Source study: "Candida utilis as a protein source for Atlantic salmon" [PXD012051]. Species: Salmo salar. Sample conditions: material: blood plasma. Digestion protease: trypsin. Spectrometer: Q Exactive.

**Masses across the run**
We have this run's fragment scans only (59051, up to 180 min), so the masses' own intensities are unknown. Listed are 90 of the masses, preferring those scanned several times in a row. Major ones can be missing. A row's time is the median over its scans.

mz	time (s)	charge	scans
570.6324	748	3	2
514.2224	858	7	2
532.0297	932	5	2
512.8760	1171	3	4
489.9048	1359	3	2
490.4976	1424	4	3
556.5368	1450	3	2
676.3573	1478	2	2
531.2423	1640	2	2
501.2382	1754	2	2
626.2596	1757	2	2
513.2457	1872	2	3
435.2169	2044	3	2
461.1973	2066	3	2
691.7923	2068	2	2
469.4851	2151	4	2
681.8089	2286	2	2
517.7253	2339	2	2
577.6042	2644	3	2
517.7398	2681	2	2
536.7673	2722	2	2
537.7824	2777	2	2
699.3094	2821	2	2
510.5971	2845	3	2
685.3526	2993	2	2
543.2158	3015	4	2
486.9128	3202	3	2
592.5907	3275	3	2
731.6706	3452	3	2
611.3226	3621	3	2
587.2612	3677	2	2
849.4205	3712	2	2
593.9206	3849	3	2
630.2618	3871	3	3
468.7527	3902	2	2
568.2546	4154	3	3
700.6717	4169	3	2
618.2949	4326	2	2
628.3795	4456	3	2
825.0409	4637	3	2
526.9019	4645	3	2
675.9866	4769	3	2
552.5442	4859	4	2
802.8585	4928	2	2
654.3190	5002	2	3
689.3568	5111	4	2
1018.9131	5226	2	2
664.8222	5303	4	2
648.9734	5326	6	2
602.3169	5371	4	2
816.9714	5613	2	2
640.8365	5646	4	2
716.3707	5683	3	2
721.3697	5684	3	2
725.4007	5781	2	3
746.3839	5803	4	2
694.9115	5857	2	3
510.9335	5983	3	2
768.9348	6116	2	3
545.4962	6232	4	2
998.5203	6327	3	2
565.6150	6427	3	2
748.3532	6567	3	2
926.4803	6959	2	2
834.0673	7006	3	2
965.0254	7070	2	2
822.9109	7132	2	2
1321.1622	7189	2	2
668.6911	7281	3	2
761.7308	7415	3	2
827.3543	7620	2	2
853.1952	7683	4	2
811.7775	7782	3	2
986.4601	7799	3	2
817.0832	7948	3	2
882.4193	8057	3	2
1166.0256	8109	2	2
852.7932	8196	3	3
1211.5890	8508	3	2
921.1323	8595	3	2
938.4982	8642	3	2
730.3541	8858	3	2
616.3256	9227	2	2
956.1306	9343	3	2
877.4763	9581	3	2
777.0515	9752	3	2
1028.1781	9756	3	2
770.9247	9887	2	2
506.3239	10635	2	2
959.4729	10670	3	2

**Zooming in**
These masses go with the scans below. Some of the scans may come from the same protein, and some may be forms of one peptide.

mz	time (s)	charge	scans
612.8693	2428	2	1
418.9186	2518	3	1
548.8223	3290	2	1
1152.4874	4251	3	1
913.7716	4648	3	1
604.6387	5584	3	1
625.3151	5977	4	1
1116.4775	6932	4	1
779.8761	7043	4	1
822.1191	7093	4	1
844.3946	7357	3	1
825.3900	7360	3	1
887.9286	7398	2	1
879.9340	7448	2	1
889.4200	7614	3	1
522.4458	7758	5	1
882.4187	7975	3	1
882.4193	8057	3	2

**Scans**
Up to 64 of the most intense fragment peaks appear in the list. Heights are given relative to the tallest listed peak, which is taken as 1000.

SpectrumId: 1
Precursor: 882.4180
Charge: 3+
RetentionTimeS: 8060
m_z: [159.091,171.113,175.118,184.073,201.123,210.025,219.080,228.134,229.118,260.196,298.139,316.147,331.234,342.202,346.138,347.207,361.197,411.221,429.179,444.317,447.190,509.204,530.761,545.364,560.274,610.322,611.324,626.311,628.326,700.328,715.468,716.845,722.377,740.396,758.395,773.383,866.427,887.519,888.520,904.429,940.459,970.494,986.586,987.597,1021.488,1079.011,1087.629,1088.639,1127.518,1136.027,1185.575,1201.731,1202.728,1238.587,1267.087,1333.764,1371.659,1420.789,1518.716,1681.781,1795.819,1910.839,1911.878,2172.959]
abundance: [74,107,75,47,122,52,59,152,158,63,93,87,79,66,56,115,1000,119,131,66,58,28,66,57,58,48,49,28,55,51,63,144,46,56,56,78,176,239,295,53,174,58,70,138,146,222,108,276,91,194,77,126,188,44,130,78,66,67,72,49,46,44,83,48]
Interpretation: IGGFNN[+0.9840]YFWIGLSDRELEGDWR
P(correct): 40%
Close rivals: other - 60%
Protein: C type lectin receptor B isoform X1 (LOC100136447, A0ABM3ERE1), if the peptide is right
Ions assigned: 159.09 (imm. W); 171.11 (b2); 175.12 (y1); 228.13 (b3); 298.14 (LSD-H2O internal); 316.15 (LSD internal); 361.20 (y2); 530.76 (y8++); 716.85 (y12++); 773.38 (y13++); 866.43 (y14++); 1021.49 (y16++); 1079.01 (y17++); 1127.52 (y18-NH3++); 1136.03 (y18++)

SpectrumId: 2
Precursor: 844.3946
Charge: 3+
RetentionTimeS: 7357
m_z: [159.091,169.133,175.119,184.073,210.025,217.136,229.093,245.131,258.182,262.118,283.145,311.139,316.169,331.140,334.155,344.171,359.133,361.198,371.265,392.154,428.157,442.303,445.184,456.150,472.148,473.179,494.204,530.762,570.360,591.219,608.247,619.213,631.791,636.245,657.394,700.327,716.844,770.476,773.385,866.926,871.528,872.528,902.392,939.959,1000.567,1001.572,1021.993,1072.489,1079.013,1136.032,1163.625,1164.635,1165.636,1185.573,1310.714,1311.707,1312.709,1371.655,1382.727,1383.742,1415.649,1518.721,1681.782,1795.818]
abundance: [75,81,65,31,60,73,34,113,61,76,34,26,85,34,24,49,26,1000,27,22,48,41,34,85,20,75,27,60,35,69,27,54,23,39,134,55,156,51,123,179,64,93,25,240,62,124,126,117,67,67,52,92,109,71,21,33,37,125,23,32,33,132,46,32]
Interpretation: GGFNNYFWIGLSDRELEGDWR
P(correct): 90%
Close rivals: none in contention
Protein: C type lectin receptor B isoform X1 (LOC100136447, A0ABM3ERE1)
Ions assigned: 159.09 (imm. W); 175.12 (y1); 262.12 (b3); 344.17 (y2-NH3); 359.13 (b4-NH3); 361.20 (y2); 392.15 (NNY internal); 473.18 (b5-NH3); 530.76 (y8++); 631.79 (y10++); 636.25 (b6-NH3); 716.84 (y12++); 773.39 (y13++); 939.96 (y15++); 1415.65 (y12-NH3)

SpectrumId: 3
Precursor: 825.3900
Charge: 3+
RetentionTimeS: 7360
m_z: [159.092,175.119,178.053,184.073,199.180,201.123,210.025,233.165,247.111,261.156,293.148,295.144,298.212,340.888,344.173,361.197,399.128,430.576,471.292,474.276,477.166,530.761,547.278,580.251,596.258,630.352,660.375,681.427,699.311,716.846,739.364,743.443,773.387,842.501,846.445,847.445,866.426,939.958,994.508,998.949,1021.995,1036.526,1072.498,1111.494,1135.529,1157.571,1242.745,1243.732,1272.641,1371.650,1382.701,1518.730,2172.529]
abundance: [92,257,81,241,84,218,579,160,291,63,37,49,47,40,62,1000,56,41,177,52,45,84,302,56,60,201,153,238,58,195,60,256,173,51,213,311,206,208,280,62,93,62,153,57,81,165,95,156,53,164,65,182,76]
Against scan 2, this peptide measures about 57.01 Da lighter. Shared peaks include scan 2's y1, y2, y8++, y12++, y13++ and y15++.
Interpretation: GFNNYFWIGLSDRELEGDWR
P(correct): 90%
Close rivals: none in contention
Protein: C type lectin receptor B isoform X1 (LOC100136447, A0ABM3ERE1)
Ions assigned: 159.09 (imm. W); 175.12 (y1); 344.17 (y2-NH3); 361.20 (y2); 530.76 (y8++); 716.85 (y12++); 773.39 (y13++); 866.43 (y14++); 939.96 (y15++); 1135.53 (y18++)

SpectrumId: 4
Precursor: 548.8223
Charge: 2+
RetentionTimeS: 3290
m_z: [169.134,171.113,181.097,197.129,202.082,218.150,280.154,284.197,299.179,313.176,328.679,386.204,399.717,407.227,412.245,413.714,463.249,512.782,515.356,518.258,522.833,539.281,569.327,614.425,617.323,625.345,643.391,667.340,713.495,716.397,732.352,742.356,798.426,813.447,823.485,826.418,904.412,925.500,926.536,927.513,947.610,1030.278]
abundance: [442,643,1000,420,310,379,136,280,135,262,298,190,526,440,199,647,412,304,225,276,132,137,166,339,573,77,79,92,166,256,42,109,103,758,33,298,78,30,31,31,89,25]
Interpretation: VALPVVDQQK
P(correct): 99%
Close rivals: none in contention
Protein: Coagulation factor IX-like (LOC106612366, A0A1S3SX40)
Ions assigned: 171.11 (b2); 284.20 (b3); 386.20 (y3-NH3); 407.23 (y7++); 518.26 (y4); 539.28 (PVVDQ internal); 617.32 (y5); 667.34 (PVVDQQ internal); 716.40 (y6); 813.45 (y7); 926.54 (y8)

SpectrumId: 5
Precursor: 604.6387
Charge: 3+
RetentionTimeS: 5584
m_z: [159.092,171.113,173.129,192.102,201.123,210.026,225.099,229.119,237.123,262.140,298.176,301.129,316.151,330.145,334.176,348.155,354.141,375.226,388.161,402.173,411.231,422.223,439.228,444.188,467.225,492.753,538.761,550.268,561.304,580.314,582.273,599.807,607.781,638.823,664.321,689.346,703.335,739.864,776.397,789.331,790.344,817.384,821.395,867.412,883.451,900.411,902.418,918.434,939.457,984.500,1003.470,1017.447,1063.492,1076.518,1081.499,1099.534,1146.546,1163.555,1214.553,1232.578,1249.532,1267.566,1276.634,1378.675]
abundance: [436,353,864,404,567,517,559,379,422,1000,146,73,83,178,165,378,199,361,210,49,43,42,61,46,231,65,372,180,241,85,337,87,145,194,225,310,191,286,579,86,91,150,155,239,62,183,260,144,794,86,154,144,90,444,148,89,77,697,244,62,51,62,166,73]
Interpretation: GLYTTISHYSQWIDK
P(correct): 99%
Close rivals: none in contention
Protein: trypsin (LOC101448046, M4V2E4)
Ions assigned: 159.09 (imm. W); 171.11 (b2); 173.13 (IS-CO internal); 201.12 (IS internal); 225.10 (SH internal); 229.12 (ID internal); 262.14 (y2); 301.13 (HY internal); 334.18 (b3); 375.23 (y3); 388.16 (SHY internal); 439.23 (TISH internal); 538.76 (y8++); 561.30 (y4); 582.27 (y9++); 638.82 (y10++); 689.35 (y11++); 739.86 (y12++); 776.40 (y6); 821.40 (y13++); 939.46 (y7); 1076.52 (y8); 1163.56 (y9); 1276.63 (y10)

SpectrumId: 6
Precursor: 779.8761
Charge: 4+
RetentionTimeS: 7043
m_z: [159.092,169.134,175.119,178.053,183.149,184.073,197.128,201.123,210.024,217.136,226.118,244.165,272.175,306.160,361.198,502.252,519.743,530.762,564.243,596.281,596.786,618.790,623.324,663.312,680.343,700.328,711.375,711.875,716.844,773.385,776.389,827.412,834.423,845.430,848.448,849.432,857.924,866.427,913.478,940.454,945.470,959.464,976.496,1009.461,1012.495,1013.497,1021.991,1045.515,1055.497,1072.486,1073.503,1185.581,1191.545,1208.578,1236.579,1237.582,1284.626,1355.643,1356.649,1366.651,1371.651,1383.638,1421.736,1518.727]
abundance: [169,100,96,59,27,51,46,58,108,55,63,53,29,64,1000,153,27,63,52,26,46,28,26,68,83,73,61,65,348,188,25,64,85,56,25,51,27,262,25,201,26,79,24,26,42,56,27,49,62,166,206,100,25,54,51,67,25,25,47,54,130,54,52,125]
Interpretation: EANRIGGFNNYFWIGLSDRELEGDWR isolated at M+2
P(correct): 90%
Close rivals: none in contention
Protein: C type lectin receptor B isoform X1 (LOC100136447, A0ABM3ERE1)
Ions assigned: 159.09 (imm. W); 175.12 (y1); 201.12 (LS internal); 361.20 (y2); 530.76 (y8++); 618.79 (b11++); 623.32 (b6-H2O); 680.34 (b7-H2O); 716.84 (y12++); 773.39 (y13++); 827.41 (b8-H2O); 845.43 (b8); 866.43 (y14++); 959.46 (b9); 1012.50 (y16-H2O++); 1045.52 (a10); 1055.50 (b10-H2O); 1073.50 (b10); 1208.58 (a11); 1236.58 (b11); 1237.58 (y20++); 1355.64 (a12); 1356.65 (a12 13C); 1383.64 (b12)

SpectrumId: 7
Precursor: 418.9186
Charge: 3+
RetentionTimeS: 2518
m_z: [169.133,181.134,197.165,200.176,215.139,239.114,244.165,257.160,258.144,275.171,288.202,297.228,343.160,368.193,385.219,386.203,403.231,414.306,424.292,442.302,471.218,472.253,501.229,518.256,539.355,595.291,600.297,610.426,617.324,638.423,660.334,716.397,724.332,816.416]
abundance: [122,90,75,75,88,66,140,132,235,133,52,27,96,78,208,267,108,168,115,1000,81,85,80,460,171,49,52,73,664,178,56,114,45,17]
Interpretation: KVTLPVVDQQK
P(correct): 99%
Close rivals: none in contention
Protein: a variant or close relative of Coagulation factor IX-like (LOC106612366, A0A1S3SX40)
Ions assigned: 200.18 (a2); 215.14 (TL internal); 257.16 (y2-H2O); 258.14 (y2-NH3); 275.17 (y2); 343.16 (VDQ internal); 385.22 (y3-H2O); 386.20 (y3-NH3); 403.23 (y3); 414.31 (a4); 424.29 (b4-H2O); 442.30 (b4); 471.22 (VDQQ internal); 501.23 (y4-NH3); 518.26 (y4); 539.36 (b5); 600.30 (y5-NH3); 610.43 (a6); 617.32 (y5); 638.42 (b6); 716.40 (y6)

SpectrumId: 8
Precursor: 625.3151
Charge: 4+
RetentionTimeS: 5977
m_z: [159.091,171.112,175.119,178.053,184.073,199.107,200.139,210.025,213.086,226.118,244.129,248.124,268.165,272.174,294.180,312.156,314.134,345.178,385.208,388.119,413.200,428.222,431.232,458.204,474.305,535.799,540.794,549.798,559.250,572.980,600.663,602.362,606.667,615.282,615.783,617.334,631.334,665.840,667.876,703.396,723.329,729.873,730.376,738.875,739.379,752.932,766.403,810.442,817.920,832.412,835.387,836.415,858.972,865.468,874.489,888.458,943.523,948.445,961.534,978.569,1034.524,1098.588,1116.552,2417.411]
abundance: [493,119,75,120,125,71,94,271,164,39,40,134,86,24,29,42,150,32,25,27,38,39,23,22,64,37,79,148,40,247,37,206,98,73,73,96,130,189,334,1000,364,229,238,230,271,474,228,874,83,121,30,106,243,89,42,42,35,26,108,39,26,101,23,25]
Interpretation: KPGLYTTISHYSQWIDKTMTQ
P(correct): 90%
Close rivals: none in contention
Protein: trypsin (LOC101448046, M4V2E4)
Ions assigned: 159.09 (imm. W); 248.12 (y2); 268.17 (PGL internal); 345.18 (DKT internal); 540.79 (b10-H2O++); 549.80 (b10++); 631.33 (b11++); 665.84 (b12-H2O++); 723.33 (y6); 729.87 (b13-H2O++); 730.38 (b13-H2O++ 13C); 738.88 (b13++); 739.38 (b13++ 13C); 836.42 (y7); 874.49 (b8); 888.46 (b15++); 943.52 (b9-H2O); 961.53 (b9); 1098.59 (b10)

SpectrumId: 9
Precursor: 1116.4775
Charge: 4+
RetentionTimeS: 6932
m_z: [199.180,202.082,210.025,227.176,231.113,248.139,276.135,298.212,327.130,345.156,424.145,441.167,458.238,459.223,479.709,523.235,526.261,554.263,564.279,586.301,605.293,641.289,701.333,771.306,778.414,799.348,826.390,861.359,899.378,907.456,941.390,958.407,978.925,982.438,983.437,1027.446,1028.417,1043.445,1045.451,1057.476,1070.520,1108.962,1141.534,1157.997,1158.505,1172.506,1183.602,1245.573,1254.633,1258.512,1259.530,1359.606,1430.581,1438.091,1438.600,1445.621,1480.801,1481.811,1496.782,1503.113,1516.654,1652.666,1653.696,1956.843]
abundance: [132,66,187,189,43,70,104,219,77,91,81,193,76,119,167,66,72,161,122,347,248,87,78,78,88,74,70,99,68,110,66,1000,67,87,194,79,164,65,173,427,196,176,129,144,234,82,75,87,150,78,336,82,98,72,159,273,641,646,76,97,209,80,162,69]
Interpretation: QFSLEPDNNISGGVEGEDC[+57.0215]VVMESN[+0.9840]THAWSDVPC[+57.0215]DFTYR
P(correct): 90%
Close rivals: none in contention
Protein: C type lectin receptor B isoform X1 (LOC100136447, A0ABM3ERE1)
Ions assigned: 202.08 (SGG internal); 248.14 (a2); 276.14 (b2); 327.13 (PDN internal); 345.16 (b3-H2O); 458.24 (b4-H2O); 459.22 (b4-NH3); 479.71 (y7++); 554.26 (PDNNI internal); 586.30 (y4); 605.29 (b5); 641.29 (PDNNIS internal); 701.33 (y5); 799.35 (b7-H2O); 861.36 (y6); 941.39 (y7-NH3); 958.41 (y7); 978.93 (y16++); 1027.45 (b9-H2O); 1028.42 (b9-NH3); 1043.45 (y17++); 1045.45 (b9); 1057.48 (y8); 1108.96 (y18++); 1141.53 (b10-NH3); 1158.51 (y19++); 1172.51 (y9); 1245.57 (b11); 1259.53 (y10); 1359.61 (b13); 1438.60 (y24++); 1445.62 (y11); 1503.11 (y25++); 1516.65 (y12); 1653.70 (y13); 1956.84 (y16)

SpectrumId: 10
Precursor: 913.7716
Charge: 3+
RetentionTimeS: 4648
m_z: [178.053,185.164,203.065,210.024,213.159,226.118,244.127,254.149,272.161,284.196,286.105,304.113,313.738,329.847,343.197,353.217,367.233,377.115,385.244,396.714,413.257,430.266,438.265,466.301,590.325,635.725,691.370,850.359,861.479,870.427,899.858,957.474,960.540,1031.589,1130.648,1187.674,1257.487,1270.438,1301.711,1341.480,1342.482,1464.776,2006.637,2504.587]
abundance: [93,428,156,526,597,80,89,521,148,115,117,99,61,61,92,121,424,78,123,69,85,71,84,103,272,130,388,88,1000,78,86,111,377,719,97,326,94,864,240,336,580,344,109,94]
Interpretation: SDTC[+57.0215]DGDSGGPLLYNGVAVGITSNGGKK
P(correct): 90%
Close rivals: none in contention
Protein: trypsin (LOC101448046, M4V2E4)
Ions assigned: 203.07 (b2); 254.15 (GIT-H2O internal); 272.16 (GIT internal); 286.11 (b3-H2O); 304.11 (b3); 590.33 (y6); 691.37 (y7); 861.48 (y9); 960.54 (y10); 1031.59 (y11); 1130.65 (y12); 1187.67 (y13); 1301.71 (y14); 1464.78 (y15)

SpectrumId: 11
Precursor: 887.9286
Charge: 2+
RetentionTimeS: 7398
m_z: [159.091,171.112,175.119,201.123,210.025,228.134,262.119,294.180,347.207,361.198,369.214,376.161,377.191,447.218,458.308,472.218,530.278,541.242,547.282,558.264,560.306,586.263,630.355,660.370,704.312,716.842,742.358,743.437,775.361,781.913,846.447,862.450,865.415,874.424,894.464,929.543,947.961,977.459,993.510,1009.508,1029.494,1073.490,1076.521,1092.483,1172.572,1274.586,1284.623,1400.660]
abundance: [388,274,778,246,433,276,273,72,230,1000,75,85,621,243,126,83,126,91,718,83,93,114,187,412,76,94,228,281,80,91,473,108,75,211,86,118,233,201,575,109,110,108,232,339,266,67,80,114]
Interpretation: no confident match

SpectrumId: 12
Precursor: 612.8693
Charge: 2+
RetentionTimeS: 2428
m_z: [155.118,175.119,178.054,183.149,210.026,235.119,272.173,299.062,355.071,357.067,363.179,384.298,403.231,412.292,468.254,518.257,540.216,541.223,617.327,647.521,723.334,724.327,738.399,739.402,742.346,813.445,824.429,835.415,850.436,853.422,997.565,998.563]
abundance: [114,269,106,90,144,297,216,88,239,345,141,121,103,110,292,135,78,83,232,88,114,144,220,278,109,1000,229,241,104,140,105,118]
Against scan 4, this peptide measures about 128.09 Da heavier. The peaks in common include scan 4's y4, y5 and y7. Moved by the same mass: scan 4's b3 to 412.29 (b4 here).
Interpretation: KVALPVVDQQK
P(correct): 99%
Close rivals: none in contention
Protein: Coagulation factor IX-like (LOC106612366, A0A1S3SX40)
Ions assigned: 384.30 (a4); 403.23 (y3); 412.29 (b4); 518.26 (y4); 617.33 (y5); 813.45 (y7); 997.57 (y9); 998.56 (y9 13C)

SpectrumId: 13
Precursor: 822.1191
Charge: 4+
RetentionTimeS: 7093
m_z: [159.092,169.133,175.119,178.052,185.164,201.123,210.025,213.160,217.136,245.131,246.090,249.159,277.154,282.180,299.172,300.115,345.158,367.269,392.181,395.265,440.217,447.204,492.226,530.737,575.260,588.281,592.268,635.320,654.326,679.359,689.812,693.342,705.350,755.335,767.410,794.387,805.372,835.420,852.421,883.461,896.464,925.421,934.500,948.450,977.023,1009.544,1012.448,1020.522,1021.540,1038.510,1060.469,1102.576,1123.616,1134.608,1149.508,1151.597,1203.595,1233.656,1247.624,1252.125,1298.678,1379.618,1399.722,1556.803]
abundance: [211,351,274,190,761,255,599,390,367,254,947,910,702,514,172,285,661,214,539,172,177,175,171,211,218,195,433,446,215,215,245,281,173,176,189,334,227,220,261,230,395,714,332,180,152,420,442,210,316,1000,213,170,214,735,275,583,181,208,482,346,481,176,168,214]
Interpretation: MKHEC[+57.0215]GGFLVADQWVM[+15.9949]SAAHC[+57.0215]FLSGSEGR isolated at M+2
P(correct): 45%
Close rivals: MKHEC[+57.0215]GGFLVADQW[+15.9949]VMSAAHC[+57.0215]FLSGSEGR isolated at M+2 - 40%; other - 15%
Positional isomers that this scan does not fully resolve.
Protein: trypsin (LOC101448046, M4V2E4)
Ions assigned (top candidate): 159.09 (imm. W); 175.12 (y1); 530.74 (b9++); 575.26 (y10++); 592.27 (y6); 689.81 (y13++); 705.35 (y7); 852.42 (y8); 1012.45 (y9); 1060.47 (b9); 1149.51 (y10); 1379.62 (y25++)

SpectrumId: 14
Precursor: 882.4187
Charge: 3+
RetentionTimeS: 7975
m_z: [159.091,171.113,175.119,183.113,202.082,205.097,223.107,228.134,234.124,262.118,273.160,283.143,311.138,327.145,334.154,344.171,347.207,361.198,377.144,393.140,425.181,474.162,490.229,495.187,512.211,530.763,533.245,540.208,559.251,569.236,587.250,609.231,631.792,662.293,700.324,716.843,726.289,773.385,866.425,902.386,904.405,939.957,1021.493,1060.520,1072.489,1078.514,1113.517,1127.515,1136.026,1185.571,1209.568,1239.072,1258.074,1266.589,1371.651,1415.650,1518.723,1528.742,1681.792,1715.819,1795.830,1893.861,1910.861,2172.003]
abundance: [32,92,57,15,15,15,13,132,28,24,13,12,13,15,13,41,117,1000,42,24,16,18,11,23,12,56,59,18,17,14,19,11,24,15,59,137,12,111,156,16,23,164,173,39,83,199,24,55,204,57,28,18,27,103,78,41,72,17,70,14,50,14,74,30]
Against scan 2, this peptide measures about 114.07 Da heavier. The peaks in common include scan 2's y1, y2, y8++, y10++, y12++, y13++ and y15++.
Interpretation: IGGFN[+0.9840]NYFWIGLSDRELEGDWR
P(correct): 99%
Close rivals: none in contention
Protein: C type lectin receptor B isoform X1 (LOC100136447, A0ABM3ERE1)
Ions assigned: 159.09 (imm. W); 171.11 (b2); 175.12 (y1); 205.10 (GF internal); 228.13 (b3); 262.12 (GGF internal); 283.14 (YF-CO internal); 311.14 (YF internal); 334.15 (FW internal); 344.17 (y2-NH3); 361.20 (y2); 377.14 (FN[+0.9840]N internal); 393.14 (N[+0.9840]NY internal); 425.18 (NYF internal); 490.23 (b5); 530.76 (y8++); 533.25 (y4); 540.21 (FN[+0.9840]NY internal); 587.25 (b6-NH3); 631.79 (y10++); 662.29 (y5); 716.84 (y12++); 773.39 (y13++); 866.43 (y14++); 939.96 (y15++); 1021.49 (y16++); 1060.52 (y8); 1078.51 (y17++); 1127.52 (y18-NH3++); 1136.03 (y18++); 1209.57 (y19++); 1258.07 (y21-NH3++); 1266.59 (y21++); 1415.65 (y12-NH3); 1528.74 (y13-NH3)

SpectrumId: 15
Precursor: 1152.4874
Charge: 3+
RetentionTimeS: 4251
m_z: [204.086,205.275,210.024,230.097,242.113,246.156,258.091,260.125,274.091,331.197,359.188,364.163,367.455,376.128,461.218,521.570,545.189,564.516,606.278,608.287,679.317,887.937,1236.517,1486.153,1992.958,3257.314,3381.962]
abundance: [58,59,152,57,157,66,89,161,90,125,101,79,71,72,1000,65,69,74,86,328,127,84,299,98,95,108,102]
Interpretation: TTGVQC[+57.0215]SC[+57.0215]AEGYQLDEDGKTC[+57.0215]SETVAFPC[+57.0215]GK
P(correct): 60%
Close rivals: other - 40%
Protein: a variant or close relative of Coagulation factor IX-like (LOC106612366, A0A1S3SX40), if the peptide is right
Ions assigned: 230.10 (PC[+57.0215]-CO internal); 242.11 (b3-H2O); 258.09 (PC[+57.0215] internal); 260.13 (b3); 331.20 (a4); 359.19 (b4); 364.16 (y3); 376.13 (QC[+57.0215]S internal); 461.22 (y4); 608.29 (y5); 679.32 (y6)

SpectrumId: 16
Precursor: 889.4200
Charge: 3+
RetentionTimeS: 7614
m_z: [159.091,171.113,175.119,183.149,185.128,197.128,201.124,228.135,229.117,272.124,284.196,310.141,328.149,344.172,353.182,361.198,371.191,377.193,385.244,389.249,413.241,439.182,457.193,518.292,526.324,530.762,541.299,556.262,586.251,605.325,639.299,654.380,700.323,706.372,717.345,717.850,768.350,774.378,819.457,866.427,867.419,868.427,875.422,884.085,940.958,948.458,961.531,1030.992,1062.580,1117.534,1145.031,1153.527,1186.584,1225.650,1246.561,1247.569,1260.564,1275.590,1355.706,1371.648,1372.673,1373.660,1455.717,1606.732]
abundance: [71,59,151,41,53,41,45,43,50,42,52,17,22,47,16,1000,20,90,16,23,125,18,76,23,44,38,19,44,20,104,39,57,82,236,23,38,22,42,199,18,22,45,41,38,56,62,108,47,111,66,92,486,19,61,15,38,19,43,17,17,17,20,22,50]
Interpretation: IGGFNNYFWIGLSDRELEGDWR, carrying a sodium ion in place of a proton (+21.982 Da) at an undetermined site
P(correct): 40%
Close rivals: other - 60%
Protein: C type lectin receptor B isoform X1 (LOC100136447, A0ABM3ERE1), if the peptide is right
Ions assigned: 159.09 (imm. W); 171.11 (b2); 175.12 (y1); 201.12 (LS internal); 228.14 (b3); 284.20 (IGL internal); 344.17 (y2-NH3); 361.20 (y2); 530.76 (y8++); 1153.53 (b20++); 1246.56 (b21++); 1606.73 (b14)

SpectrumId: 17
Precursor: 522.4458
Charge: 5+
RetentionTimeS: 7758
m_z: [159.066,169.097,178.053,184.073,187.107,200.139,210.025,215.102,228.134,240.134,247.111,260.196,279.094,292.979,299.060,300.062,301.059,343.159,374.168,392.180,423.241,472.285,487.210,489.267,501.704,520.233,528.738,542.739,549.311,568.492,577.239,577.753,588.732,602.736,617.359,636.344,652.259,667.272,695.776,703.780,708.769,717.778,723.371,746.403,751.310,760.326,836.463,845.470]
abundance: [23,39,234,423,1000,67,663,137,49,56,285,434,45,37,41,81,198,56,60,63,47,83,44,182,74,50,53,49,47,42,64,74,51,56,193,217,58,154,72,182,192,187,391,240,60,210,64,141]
Interpretation: no reliable match

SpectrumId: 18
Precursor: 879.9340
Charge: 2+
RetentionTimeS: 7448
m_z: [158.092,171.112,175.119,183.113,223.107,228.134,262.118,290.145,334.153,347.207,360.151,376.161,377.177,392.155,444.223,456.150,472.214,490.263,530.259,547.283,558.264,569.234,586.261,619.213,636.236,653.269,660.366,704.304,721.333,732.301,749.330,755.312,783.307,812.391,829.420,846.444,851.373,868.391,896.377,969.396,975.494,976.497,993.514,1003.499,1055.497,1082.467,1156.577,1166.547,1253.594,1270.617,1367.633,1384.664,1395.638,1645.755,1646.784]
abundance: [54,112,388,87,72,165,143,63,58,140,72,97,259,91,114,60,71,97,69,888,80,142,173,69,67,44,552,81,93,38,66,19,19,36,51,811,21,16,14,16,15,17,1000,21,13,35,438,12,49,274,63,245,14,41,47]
Against scan 14, this peptide measures about 886.38 Da lighter. Recurring here: that scan's b2, b3 and y1.
Interpretation: IGGFNNYFWIGLSDR
P(correct): 99%
Close rivals: none in contention
Protein: C type lectin receptor B isoform X1 (LOC100136447, A0ABM3ERE1)
Ions assigned: 158.09 (y1-NH3); 171.11 (b2); 175.12 (y1); 228.13 (b3); 262.12 (FN internal); 290.15 (y2); 334.15 (FW internal); 360.15 (y3-NH3); 376.16 (FNN internal); 377.18 (y3); 392.16 (NNY internal); 472.21 (b5-NH3); 490.26 (y4); 530.26 (y5-NH3); 547.28 (y5); 586.26 (b6-NH3); 660.37 (y6); 749.33 (b7-NH3); 829.42 (y7-NH3); 846.44 (y7); 975.49 (y8-H2O); 976.50 (y8-H2O 13C); 993.51 (y8); 1082.47 (b9-NH3); 1156.58 (y9); 1253.59 (y10-NH3); 1270.62 (y10); 1367.63 (y11-NH3); 1384.66 (y11)

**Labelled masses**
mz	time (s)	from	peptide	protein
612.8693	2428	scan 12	KVALPVVDQQK	Coagulation factor IX-like (A0A1S3SX40)
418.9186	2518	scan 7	KVTLPVVDQQK	a variant or close relative of Coagulation factor IX-like (A0A1S3SX40)
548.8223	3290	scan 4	VALPVVDQQK	Coagulation factor IX-like (A0A1S3SX40)
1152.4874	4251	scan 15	TTGVQC[+57.0215]SC[+57.0215]AEGYQLDEDGKTC[+57.0215]SETVAFPC[+57.0215]GK (uncertain)	a variant or close relative of Coagulation factor IX-like (A0A1S3SX40), if the peptide is right
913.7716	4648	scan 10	SDTC[+57.0215]DGDSGGPLLYNGVAVGITSNGGKK	trypsin (M4V2E4)
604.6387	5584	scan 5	GLYTTISHYSQWIDK	trypsin (M4V2E4)
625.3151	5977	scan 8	KPGLYTTISHYSQWIDKTMTQ	trypsin (M4V2E4)
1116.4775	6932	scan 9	QFSLEPDNNISGGVEGEDC[+57.0215]VVMESN[+0.9840]THAWSDVPC[+57.0215]DFTYR	C type lectin receptor B isoform X1 (A0ABM3ERE1)
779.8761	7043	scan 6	EANRIGGFNNYFWIGLSDRELEGDWR isolated at M+2	C type lectin receptor B isoform X1 (A0ABM3ERE1)
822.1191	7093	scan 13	MKHEC[+57.0215]GGFLVADQWVM[+15.9949]SAAHC[+57.0215]FLSGSEGR isolated at M+2 (site uncertain)	trypsin (M4V2E4)
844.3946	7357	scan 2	GGFNNYFWIGLSDRELEGDWR	C type lectin receptor B isoform X1 (A0ABM3ERE1)
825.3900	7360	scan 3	GFNNYFWIGLSDRELEGDWR	C type lectin receptor B isoform X1 (A0ABM3ERE1)
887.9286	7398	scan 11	unknown	-
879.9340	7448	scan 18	IGGFNNYFWIGLSDR	C type lectin receptor B isoform X1 (A0ABM3ERE1)
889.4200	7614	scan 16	IGGFNNYFWIGLSDRELEGDWR with a sodium ion in place of a proton (+21.982 Da); the site is not settled (only a guess)	C type lectin receptor B isoform X1 (A0ABM3ERE1), if the peptide is right
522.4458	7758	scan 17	unknown	-
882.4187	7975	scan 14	IGGFN[+0.9840]NYFWIGLSDRELEGDWR	C type lectin receptor B isoform X1 (A0ABM3ERE1)
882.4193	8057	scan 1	IGGFNN[+0.9840]YFWIGLSDRELEGDWR (only a guess)	C type lectin receptor B isoform X1 (A0ABM3ERE1), if the peptide is right

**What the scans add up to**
- Scans 2, 3, 6, 9, 14 and 18: 6 peptides of C type lectin receptor B isoform X1 (LOC100136447, A0ABM3ERE1). These scans cover residues 165-190 and 204-242 of its 255 residues. Scans 1 and 16 may belong here too.
- Scans 4, 7 and 12: 3 peptides of Coagulation factor IX-like (LOC106612366, A0A1S3SX40) or of its close relatives. Scan 15 may belong here too.
- Scans 5, 8, 10 and 13: 4 peptides of trypsin (LOC101448046, M4V2E4). These scans cover residues 12-40, 166-193 and 199-219 of its 219 residues.